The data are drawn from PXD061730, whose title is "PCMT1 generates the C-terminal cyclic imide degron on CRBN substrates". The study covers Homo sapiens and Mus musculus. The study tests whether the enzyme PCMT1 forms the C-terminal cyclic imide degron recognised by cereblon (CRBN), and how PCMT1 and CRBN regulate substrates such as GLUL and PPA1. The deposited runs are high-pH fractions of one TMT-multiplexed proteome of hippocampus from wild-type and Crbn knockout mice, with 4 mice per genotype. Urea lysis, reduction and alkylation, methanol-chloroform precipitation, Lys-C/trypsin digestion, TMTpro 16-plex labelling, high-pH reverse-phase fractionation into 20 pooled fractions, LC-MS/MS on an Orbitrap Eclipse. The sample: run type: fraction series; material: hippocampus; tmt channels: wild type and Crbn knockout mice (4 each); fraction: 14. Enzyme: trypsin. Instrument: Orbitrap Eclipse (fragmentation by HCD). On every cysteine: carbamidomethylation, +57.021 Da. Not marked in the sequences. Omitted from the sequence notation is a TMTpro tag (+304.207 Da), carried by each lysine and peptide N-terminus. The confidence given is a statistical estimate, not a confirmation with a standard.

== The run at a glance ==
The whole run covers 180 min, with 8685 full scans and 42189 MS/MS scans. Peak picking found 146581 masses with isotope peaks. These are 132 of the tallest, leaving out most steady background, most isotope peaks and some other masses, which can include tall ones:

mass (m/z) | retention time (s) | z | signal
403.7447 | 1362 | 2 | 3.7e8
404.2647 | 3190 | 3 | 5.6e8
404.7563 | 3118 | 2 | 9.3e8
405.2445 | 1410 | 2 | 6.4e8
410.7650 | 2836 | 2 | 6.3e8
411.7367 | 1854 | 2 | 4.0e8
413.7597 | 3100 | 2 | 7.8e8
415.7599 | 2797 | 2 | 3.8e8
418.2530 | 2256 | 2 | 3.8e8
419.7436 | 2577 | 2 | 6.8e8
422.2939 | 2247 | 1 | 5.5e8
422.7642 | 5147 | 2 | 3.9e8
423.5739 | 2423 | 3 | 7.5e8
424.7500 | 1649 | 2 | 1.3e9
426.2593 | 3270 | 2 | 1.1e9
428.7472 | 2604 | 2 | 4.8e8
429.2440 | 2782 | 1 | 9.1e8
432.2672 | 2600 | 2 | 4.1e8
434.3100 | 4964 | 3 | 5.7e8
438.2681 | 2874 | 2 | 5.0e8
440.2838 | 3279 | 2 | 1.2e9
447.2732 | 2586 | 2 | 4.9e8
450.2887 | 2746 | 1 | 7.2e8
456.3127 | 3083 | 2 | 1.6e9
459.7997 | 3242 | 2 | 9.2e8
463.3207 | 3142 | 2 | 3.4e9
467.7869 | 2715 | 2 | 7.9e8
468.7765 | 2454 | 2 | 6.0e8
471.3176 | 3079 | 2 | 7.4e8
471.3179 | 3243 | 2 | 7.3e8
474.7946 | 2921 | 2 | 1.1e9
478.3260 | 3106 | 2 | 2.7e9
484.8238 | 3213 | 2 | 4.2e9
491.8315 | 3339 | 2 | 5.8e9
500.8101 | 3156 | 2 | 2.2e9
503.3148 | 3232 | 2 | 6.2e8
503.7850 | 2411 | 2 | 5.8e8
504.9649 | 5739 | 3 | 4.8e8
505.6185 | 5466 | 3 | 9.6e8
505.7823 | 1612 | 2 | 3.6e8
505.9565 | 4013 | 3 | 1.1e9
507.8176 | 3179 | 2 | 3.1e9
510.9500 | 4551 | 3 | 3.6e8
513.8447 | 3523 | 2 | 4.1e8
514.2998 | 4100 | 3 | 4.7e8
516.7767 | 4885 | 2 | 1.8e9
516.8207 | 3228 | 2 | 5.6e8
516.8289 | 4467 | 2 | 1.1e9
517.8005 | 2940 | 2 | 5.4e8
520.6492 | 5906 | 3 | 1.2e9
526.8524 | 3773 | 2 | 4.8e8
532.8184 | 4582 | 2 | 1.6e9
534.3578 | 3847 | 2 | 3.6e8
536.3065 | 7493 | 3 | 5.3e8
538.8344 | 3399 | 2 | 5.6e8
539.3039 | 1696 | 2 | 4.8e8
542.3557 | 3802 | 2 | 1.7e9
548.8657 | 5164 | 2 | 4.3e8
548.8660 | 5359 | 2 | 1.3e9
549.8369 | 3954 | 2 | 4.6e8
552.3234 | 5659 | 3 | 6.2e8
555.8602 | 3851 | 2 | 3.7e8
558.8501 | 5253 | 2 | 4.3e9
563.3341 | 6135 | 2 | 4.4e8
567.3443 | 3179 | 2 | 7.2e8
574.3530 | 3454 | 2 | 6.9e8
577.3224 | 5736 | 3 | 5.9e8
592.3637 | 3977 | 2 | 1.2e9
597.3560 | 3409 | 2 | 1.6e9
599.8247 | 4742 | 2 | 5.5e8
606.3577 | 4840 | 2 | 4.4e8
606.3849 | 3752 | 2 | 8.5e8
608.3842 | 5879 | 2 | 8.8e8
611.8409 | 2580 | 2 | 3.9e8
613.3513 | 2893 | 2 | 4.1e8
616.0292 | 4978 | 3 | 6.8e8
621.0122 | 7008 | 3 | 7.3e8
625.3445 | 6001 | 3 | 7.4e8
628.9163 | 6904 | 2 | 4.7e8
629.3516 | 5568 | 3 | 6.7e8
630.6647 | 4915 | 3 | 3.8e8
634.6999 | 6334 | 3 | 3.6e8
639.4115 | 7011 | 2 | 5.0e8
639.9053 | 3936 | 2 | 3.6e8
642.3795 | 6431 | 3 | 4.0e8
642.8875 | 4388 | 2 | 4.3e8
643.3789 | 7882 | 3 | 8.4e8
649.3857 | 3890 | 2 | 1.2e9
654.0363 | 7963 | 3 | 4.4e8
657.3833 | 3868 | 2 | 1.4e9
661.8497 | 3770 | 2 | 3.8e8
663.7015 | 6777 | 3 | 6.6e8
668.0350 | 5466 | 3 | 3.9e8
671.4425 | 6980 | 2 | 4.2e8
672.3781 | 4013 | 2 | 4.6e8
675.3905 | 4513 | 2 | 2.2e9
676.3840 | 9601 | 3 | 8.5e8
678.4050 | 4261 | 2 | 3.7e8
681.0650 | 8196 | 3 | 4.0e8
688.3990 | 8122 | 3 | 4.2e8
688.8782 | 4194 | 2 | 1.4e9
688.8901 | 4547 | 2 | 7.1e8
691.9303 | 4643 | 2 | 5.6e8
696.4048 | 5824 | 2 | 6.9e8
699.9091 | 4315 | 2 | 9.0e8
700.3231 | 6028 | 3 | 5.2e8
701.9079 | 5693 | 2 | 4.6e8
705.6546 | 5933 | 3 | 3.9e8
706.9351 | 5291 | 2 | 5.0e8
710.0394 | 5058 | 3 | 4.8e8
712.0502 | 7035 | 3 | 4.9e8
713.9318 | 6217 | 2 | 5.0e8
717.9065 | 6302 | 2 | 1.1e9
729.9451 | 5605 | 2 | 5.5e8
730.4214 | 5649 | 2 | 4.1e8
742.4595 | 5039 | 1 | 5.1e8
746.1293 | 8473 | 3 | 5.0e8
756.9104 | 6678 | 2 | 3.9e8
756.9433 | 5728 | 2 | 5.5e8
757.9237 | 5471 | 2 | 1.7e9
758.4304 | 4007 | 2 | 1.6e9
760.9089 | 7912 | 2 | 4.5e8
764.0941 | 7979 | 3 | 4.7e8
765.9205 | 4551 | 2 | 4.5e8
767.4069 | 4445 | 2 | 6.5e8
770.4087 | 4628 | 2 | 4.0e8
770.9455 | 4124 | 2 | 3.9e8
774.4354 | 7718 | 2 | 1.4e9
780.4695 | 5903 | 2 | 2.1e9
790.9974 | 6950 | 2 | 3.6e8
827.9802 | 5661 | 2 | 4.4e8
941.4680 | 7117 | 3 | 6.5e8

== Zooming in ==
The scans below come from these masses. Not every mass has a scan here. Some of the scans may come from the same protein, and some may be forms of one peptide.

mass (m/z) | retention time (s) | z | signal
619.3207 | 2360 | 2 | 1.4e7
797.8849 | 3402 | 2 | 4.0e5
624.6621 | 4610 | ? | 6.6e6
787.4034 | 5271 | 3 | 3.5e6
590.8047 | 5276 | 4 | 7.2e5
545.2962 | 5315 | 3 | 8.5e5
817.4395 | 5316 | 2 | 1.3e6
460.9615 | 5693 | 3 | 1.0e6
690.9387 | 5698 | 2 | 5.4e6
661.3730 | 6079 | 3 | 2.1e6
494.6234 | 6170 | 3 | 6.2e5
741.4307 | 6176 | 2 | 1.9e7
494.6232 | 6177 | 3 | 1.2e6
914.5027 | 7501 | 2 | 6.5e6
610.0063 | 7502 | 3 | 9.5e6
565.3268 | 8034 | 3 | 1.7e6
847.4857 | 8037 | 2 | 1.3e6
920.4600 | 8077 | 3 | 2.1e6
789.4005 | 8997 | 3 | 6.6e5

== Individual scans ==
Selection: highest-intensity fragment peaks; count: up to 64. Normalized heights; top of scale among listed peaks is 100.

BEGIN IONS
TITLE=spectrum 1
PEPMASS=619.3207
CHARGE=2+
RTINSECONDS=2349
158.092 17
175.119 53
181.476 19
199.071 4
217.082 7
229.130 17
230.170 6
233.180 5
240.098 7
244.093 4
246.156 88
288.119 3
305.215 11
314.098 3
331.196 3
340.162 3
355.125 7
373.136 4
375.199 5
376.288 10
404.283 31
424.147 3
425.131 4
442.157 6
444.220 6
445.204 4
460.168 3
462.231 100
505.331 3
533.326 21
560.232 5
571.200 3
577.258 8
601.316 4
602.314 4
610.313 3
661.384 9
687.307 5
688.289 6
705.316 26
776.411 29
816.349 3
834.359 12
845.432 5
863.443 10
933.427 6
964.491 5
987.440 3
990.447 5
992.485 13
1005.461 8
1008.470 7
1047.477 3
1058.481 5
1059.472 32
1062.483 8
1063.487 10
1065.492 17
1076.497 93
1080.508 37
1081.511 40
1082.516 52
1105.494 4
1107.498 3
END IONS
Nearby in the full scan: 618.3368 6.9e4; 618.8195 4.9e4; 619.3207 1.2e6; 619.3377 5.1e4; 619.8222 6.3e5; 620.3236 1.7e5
Assignment: VEQDSEAR
Confidence: 99%
Protein: Serine beta-lactamase-like protein LACTB, mitochondrial (Lactb, Q9EP89)
Interpreted peaks: 462.231 = y4+, 246.156 = y2+, 175.119 = y1+, 404.283 = b1+, 776.411 = b4+, 705.316 = y6+, 533.326 = b2+, 158.092 = y1-NH3+, 229.130 = y2-NH3+, 992.485 = b6+, 834.359 = y7+, 305.215 = cleaved tag, 863.443 = b5+, 376.288 = a1+, 661.384 = b3+, 577.258 = y5+, 355.125 = internal-EQD-H2O, 217.082 = internal-SE, 444.220 = y4-H2O+, 688.289 = y6-NH3+, 845.432 = b5-H2O+, 375.199 = y3+, 964.491 = a6+, 560.232 = y5-NH3+, 687.307 = y6-H2O+, 445.204 = y4-NH3+, 244.093 = internal-QD, 373.136 = internal-EQD, 199.071 = internal-SE-H2O, 288.119 = internal-SEA, 460.168 = internal-EQDS, 816.349 = y7-H2O+, 610.313 = p-H2O++, 505.331 = a2+

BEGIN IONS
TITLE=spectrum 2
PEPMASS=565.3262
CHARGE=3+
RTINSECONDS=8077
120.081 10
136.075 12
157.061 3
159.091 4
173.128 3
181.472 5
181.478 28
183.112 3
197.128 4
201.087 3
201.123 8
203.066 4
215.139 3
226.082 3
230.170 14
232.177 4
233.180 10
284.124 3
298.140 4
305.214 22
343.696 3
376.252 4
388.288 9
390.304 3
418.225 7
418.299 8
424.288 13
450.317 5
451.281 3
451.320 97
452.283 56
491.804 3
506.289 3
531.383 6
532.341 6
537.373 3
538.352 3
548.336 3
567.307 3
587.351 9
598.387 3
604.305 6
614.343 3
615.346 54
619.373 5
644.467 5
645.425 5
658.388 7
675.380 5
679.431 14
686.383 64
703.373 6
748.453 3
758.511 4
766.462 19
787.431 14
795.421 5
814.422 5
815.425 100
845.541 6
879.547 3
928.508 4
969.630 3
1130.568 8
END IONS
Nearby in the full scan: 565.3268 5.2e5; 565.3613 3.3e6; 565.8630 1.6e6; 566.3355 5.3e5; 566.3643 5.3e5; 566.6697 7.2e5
Assignment: FYAELSDLK
Confidence: 99%
Protein: EH domain-binding protein 1 (Ehbp1, Q69ZW3)
Interpreted peaks: 815.425 = b4+, 451.320 = y1+, 686.383 = b3+, 452.283 = b1+, 615.346 = b2+, 305.214 = cleaved tag, 766.462 = y4+, 787.431 = a4+, 679.431 = y3+, 424.288 = a1+, 136.075 = imm. Y, 120.081 = imm. F, 587.351 = a2+, 201.123 = internal-LS, 1130.568 = b7+, 658.388 = a3+, 203.066 = internal-SD, 928.508 = b5+, 748.453 = y4-H2O+, 183.112 = internal-LS-H2O, 879.547 = y5+, 201.087 = internal-AE, 173.128 = internal-LS-CO

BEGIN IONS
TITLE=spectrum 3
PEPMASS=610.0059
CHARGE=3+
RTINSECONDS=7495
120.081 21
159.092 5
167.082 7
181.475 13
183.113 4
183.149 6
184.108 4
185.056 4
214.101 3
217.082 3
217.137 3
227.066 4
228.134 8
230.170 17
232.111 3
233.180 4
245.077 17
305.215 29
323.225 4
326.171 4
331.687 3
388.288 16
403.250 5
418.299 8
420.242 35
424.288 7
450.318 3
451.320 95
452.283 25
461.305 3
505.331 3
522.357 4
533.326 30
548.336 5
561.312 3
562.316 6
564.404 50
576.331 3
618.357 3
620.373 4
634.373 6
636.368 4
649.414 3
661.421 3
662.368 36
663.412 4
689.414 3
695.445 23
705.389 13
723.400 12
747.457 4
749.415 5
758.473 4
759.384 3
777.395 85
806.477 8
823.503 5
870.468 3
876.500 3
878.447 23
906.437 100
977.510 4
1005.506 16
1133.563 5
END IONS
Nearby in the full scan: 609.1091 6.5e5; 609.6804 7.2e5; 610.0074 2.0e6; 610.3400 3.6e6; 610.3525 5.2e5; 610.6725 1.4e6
Assignment: DLEDEVQMLK
Confidence: 99%
Protein: ERC protein 2 (Erc2, Q6PH08)
Interpreted peaks: 906.437 = b5+, 451.320 = y1+, 777.395 = b4+, 564.404 = y2+, 662.368 = b3+, 420.242 = b1+, 533.326 = b2+, 305.215 = cleaved tag, 878.447 = a5+, 695.445 = y3+, 245.077 = internal-ED, 1005.506 = b6+, 806.477 = y4-NH3+, 228.134 = internal-VQ, 634.373 = a3+, 1133.563 = b7+, 823.503 = y4+, 977.510 = a6+, 227.066 = internal-ED-H2O, 505.331 = a2+, 217.082 = internal-ED-CO, 759.384 = b4-H2O+

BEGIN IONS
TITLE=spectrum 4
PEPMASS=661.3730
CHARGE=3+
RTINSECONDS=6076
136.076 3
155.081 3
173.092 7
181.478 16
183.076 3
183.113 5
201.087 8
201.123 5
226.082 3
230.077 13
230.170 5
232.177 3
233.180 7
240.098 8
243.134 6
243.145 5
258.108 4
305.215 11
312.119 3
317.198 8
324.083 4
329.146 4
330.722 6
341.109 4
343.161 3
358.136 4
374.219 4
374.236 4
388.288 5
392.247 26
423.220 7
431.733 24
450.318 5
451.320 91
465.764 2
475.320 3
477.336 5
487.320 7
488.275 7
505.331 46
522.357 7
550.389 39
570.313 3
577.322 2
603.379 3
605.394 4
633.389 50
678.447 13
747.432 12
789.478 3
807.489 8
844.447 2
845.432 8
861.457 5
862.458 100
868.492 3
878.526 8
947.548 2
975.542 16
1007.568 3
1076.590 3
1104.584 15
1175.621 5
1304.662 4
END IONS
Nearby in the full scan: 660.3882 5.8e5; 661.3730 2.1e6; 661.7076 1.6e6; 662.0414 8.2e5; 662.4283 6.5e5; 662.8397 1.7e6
Assignment: SLQNDLEAEQVK
Confidence: 99%
Protein: Utrophin (Utrn, E9Q6R7)
Interpreted peaks: 862.458 = b5+, 451.320 = y1+, 633.389 = b3+, 505.331 = b2+, 550.389 = y2+, 392.247 = b1+, 975.542 = b6+, 1104.584 = b7+, 230.077 = internal-ND, 678.447 = y3+, 747.432 = b4+, 305.215 = cleaved tag, 807.489 = y4+, 201.087 = internal-EA, 240.098 = internal-EQ-H2O, 878.526 = y5+, 845.432 = b5-NH3+, 487.320 = b2-H2O+, 173.092 = internal-EA-CO, 243.134 = internal-LE, 477.336 = a2+, 1175.621 = b8+, 1304.662 = b9+, 329.146 = internal-AEQ, 605.394 = a3+, 358.136 = internal-QND, 258.108 = internal-EQ, 1076.590 = a7+, 789.478 = y4-H2O+, 343.161 = internal-NDL, 183.076 = internal-EA-H2O, 1007.568 = y6+, 947.548 = a6+, 844.447 = b5-H2O+

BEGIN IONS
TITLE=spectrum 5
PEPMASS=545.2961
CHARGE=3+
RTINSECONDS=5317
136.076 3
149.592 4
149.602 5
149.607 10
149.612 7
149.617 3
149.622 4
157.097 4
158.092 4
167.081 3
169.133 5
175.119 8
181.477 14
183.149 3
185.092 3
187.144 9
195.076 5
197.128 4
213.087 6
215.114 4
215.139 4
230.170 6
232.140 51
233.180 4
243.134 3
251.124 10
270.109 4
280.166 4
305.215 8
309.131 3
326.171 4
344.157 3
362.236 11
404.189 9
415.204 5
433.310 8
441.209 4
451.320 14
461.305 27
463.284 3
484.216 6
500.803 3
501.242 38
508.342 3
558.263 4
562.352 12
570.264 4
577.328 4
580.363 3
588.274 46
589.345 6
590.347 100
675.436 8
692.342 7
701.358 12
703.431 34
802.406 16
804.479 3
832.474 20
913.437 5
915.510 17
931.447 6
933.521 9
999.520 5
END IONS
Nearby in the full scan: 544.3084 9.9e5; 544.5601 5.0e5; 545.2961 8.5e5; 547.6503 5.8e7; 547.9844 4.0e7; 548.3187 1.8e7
Assignment: GVEIETISPGDGR
Confidence: 99%
Protein: Peptidyl-prolyl cis-trans isomerase FKBP1B (Fkbp1b, Q9Z2I2)
Interpreted peaks: 590.347 = b3+, 232.140 = y2+, 588.274 = y6+, 501.242 = y5+, 703.431 = b4+, 461.305 = b2+, 832.474 = b5+, 915.510 = b6-H2O+, 802.406 = y8+, 562.352 = a3+, 701.358 = y7+, 362.236 = b1+, 251.124 = y5++, 933.521 = b6+, 404.189 = y4+, 187.144 = internal-TI-CO, 675.436 = a4+, 305.215 = cleaved tag, 433.310 = a2+, 175.119 = y1+, 931.447 = y9+, 484.216 = y5-NH3+, 913.437 = y9-H2O+, 215.139 = internal-TI, 570.264 = y6-H2O+, 157.097 = internal-SP-CO, 197.128 = internal-TI-H2O, 270.109 = internal-PGD, 158.092 = y1-NH3+, 215.114 = y2-NH3+, 167.081 = internal-SP-H2O, 804.479 = a5+, 243.134 = internal-EI, 185.092 = internal-SP

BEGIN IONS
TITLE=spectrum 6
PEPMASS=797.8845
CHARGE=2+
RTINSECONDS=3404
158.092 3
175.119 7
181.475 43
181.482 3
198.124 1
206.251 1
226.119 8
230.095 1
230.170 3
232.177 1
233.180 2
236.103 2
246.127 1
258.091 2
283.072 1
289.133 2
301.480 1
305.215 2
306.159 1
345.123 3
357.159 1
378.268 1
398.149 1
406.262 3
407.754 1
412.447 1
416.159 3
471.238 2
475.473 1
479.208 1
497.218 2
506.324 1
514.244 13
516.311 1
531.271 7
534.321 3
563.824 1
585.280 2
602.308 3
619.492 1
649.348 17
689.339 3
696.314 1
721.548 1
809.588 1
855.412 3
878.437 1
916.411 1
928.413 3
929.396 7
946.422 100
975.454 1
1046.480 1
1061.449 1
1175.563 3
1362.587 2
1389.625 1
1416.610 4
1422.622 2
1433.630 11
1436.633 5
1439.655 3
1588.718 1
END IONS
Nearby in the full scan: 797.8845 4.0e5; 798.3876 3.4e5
Assignment: TQDPCSAPQMR
Confidence: 99%
Protein: Utrophin (Utrn, E9Q6R7)
Interpreted peaks: 946.422 = y8+, 649.348 = b3+, 514.244 = y4-NH3+, 226.119 = internal-PQ, 175.119 = y1+, 929.396 = y8-NH3+, 531.271 = y4+, 602.308 = y5+, 406.262 = b1+, 928.413 = y8-H2O+, 416.159 = internal-PCSA, 534.321 = b2+, 158.092 = y1-NH3+, 345.123 = internal-PCS, 689.339 = y6+, 258.091 = internal-PC, 305.215 = cleaved tag, 585.280 = y5-NH3+, 289.133 = y2-NH3+, 1061.449 = y9+, 975.454 = b6-H2O+, 506.324 = a2+, 306.159 = y2+, 357.159 = internal-PQM, 1046.480 = b7-H2O+, 516.311 = b2-H2O+, 198.124 = internal-PQ-CO, 230.095 = internal-PC-CO, 378.268 = a1+

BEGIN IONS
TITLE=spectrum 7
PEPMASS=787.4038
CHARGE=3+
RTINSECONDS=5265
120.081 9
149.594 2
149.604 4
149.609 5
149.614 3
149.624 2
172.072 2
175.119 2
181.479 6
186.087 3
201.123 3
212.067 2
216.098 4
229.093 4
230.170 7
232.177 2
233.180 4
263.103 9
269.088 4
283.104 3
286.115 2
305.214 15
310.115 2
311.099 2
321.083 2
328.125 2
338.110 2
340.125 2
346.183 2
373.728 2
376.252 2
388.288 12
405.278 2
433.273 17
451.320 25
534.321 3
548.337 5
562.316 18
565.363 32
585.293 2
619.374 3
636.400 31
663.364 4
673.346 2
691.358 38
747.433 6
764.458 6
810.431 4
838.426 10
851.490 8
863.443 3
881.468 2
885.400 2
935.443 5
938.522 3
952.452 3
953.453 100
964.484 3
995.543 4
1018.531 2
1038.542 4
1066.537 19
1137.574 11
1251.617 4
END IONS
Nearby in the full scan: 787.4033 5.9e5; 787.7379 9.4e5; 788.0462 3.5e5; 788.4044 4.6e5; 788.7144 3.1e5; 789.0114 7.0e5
Assignment: QEEFDIANNGSSQANK
Confidence: 99%
Protein: Tripeptidyl-peptidase 2 (Tpp2, Q64514)
Interpreted peaks: 953.453 = b5+, 691.358 = b3+, 565.363 = y2+, 636.400 = y3+, 451.320 = y1+, 1066.537 = b6+, 562.316 = b2+, 433.273 = b1+, 305.214 = cleaved tag, 1137.574 = b7+, 838.426 = b4+, 263.103 = internal-FD, 120.081 = imm. F, 851.490 = y5+, 747.433 = y4-NH3+, 764.458 = y4+, 935.443 = b5-H2O+, 548.337 = y2-NH3+, 216.098 = internal-SQ, 229.093 = internal-NN, 810.431 = a4+, 663.364 = a3+, 1251.617 = b8+, 995.543 = y7+, 1038.542 = a6+, 938.522 = y6+, 186.087 = internal-AN, 534.321 = a2+, 619.374 = y3-NH3+, 172.072 = internal-NG, 405.278 = a1+, 286.115 = internal-NNG, 673.346 = b3-H2O+

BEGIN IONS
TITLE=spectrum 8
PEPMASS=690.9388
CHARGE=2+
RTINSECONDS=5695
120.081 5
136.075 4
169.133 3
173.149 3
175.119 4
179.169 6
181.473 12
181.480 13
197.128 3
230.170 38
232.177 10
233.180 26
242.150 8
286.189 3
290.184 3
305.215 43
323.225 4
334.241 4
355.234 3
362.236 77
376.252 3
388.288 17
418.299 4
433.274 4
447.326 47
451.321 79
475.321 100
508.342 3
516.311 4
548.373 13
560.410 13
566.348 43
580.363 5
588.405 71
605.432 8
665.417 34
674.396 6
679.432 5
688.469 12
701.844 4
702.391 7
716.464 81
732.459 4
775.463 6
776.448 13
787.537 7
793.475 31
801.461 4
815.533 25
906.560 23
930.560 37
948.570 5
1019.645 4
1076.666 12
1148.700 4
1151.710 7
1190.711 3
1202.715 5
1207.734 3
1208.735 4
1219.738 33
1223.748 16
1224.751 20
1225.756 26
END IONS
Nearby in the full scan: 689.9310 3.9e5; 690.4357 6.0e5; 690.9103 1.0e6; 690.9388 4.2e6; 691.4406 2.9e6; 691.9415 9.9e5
Assignment: GIIQVDK
Confidence: 90%
Close rivals: GILQVDK, probability 5%
Mass alone cannot separate the I and L versions.
Protein: Tripeptidyl-peptidase 2 (Tpp2, Q64514) (or a close relative)
Interpreted peaks (top candidate): 475.321 = b2+, 716.464 = b4+, 451.321 = y1+, 362.236 = b1+, 588.405 = b3+, 447.326 = a2+, 305.215 = cleaved tag, 566.348 = y2+, 930.560 = b6+, 665.417 = y3+, 793.475 = y4+, 815.533 = b5+, 906.560 = y5+, 776.448 = y4-NH3+, 560.410 = a3+, 688.469 = a4+, 242.150 = internal-IQ, 787.537 = a5+, 775.463 = y4-H2O+, 334.241 = a1+, 1019.645 = y6+, 355.234 = internal-IIQ

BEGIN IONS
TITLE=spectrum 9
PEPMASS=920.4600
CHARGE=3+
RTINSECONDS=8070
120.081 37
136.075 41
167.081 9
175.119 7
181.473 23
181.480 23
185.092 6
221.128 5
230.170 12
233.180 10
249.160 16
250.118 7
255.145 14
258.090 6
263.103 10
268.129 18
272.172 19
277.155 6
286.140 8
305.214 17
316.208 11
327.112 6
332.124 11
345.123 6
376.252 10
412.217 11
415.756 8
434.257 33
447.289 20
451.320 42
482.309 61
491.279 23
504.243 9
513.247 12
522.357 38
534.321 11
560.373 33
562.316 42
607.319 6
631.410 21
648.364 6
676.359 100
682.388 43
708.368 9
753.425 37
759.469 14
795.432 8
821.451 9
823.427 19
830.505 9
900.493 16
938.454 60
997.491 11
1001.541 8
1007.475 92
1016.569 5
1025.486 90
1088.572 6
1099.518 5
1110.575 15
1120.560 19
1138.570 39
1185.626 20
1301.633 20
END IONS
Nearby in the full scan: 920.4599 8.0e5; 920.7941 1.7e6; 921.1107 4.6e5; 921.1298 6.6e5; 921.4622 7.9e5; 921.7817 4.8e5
Assignment: EGANFDSIYICPSTFACAK
Confidence: 99%
Protein: Protein deacetylase HDAC6 (Hdac6, Q9Z2V5)
Interpreted peaks: 676.359 = b4+, 1007.475 = b7-H2O+, 1025.486 = b7+, 938.454 = b6+, 682.388 = y3+, 562.316 = b3+, 451.320 = y1+, 136.075 = imm. Y, 1138.570 = b8+, 522.357 = y2+, 120.081 = imm. F, 753.425 = y4+, 434.257 = b1+, 491.279 = b2+, 1301.633 = b9+, 1185.626 = y8+, 823.427 = b5+, 1120.560 = b8-H2O+, 268.129 = internal-PST-H2O, 305.214 = cleaved tag, 249.160 = internal-IY-CO, 900.493 = y5+, 1110.575 = a8+, 534.321 = a3+, 997.491 = a7+, 263.103 = internal-FD, 167.081 = internal-PS-H2O, 504.243 = internal-PSTFA, 1001.541 = y6+, 286.140 = internal-PST, 795.432 = a5+, 185.092 = internal-PS, 648.364 = a4+, 1088.572 = y7+, 277.155 = internal-IY, 345.123 = internal-CPS, 327.112 = internal-CPS-H2O, 258.090 = internal-CP

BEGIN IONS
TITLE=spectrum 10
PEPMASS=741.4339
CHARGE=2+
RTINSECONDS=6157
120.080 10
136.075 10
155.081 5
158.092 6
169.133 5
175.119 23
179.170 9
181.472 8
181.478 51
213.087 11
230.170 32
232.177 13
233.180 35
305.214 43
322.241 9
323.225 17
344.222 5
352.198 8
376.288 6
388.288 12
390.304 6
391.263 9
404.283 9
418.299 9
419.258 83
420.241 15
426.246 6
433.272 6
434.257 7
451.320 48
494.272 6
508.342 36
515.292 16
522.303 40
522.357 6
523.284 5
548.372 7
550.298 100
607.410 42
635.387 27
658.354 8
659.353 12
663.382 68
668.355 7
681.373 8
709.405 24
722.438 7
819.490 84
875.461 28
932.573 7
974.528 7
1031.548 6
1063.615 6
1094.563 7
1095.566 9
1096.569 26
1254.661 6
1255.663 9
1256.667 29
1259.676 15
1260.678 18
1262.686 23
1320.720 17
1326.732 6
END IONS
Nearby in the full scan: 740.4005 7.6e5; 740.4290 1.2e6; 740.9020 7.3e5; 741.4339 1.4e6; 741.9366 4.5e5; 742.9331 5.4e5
Assignment: NMLPDVGK
Confidence: 99%
Protein: Utrophin (Utrn, E9Q6R7)
Interpreted peaks: 550.298 = b2+, 819.490 = y5+, 419.258 = b1+, 663.382 = b3+, 451.320 = y1+, 305.214 = cleaved tag, 607.410 = y3+, 522.303 = a2+, 508.342 = y2+, 875.461 = b5+, 635.387 = a3+, 213.087 = internal-PD, 391.263 = a1+, 722.438 = y4+, 932.573 = y6+, 974.528 = b6+, 1063.615 = y7+, 1031.548 = b7+

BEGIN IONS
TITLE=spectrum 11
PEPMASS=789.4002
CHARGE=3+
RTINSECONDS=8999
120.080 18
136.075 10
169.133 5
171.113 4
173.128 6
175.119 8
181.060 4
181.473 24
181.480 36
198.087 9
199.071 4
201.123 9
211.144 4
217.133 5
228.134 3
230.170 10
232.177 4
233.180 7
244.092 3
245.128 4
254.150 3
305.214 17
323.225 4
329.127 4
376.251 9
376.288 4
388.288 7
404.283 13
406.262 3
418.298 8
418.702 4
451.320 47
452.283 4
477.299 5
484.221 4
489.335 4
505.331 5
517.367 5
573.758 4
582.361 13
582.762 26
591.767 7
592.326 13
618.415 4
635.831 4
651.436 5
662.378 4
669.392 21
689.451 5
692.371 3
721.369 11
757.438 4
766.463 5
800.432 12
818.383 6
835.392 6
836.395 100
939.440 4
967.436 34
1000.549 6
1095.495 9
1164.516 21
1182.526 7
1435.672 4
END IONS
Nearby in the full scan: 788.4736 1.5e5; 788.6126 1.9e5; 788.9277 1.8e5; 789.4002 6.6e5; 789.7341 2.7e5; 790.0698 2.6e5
Assignment: ATDEDMQSLASLMSMK
Confidence: 99%
Protein: EH domain-binding protein 1 (Ehbp1, Q69ZW3)
Interpreted peaks: 836.395 = b5+, 451.320 = y1+, 967.436 = b6+, 669.392 = y3+, 1164.516 = b8-H2O+, 305.214 = cleaved tag, 592.326 = b3+, 582.361 = y2+, 800.432 = y4+, 721.369 = b4+, 1095.495 = b7+, 376.251 = b1+, 201.123 = internal-SL, 1182.526 = b8+, 173.128 = internal-SL-CO, 1000.549 = y6+, 818.383 = b5-H2O+, 477.299 = b2+, 1435.672 = b11-H2O+, 939.440 = a6+

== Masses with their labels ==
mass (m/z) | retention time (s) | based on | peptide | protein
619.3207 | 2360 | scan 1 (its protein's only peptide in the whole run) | VEQDSEAR | Lactb (rests on one peptide)
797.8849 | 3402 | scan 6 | TQDPCSAPQMR | Utrn
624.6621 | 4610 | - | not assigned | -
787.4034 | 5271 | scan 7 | QEEFDIANNGSSQANK | Tpp2
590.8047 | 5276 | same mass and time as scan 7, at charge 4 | QEEFDIANNGSSQANK | Tpp2
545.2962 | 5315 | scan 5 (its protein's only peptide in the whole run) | GVEIETISPGDGR | Fkbp1b (rests on one peptide)
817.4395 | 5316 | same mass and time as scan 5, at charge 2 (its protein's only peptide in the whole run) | GVEIETISPGDGR | Fkbp1b (rests on one peptide)
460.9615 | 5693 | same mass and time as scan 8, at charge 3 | GIIQVDK | Tpp2 (or a close relative)
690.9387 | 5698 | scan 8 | GIIQVDK | Tpp2 (or a close relative)
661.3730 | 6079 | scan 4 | SLQNDLEAEQVK | Utrn
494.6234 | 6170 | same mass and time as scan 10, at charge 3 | NMLPDVGK | Utrn
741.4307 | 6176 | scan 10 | NMLPDVGK | Utrn
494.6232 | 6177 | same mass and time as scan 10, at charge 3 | NMLPDVGK | Utrn
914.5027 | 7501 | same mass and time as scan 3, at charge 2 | DLEDEVQMLK | Erc2
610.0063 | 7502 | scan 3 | DLEDEVQMLK | Erc2
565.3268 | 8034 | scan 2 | FYAELSDLK | Ehbp1
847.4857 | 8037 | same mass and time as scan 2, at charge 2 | FYAELSDLK | Ehbp1
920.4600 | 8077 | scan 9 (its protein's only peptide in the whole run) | EGANFDSIYICPSTFACAK | Hdac6 (rests on one peptide)
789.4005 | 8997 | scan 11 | ATDEDMQSLASLMSMK | Ehbp1

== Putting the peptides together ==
- Scans 2 and 11: 2 peptides of EH domain-binding protein 1 (Ehbp1, Q69ZW3). These scans cover residues 164-179 and 594-602 of its 1231 residues.
- Scans 4, 6 and 10: 3 peptides of Utrophin (Utrn, E9Q6R7). These scans cover residues 465-476, 977-984 and 2186-2196 of its 3430 residues.
- Scans 7 and 8: 2 peptides of Tripeptidyl-peptidase 2 (Tpp2, Q64514). These scans cover residues 153-168 and 500-506 of its 1262 residues. 1 of the peptides could also come from a close relative.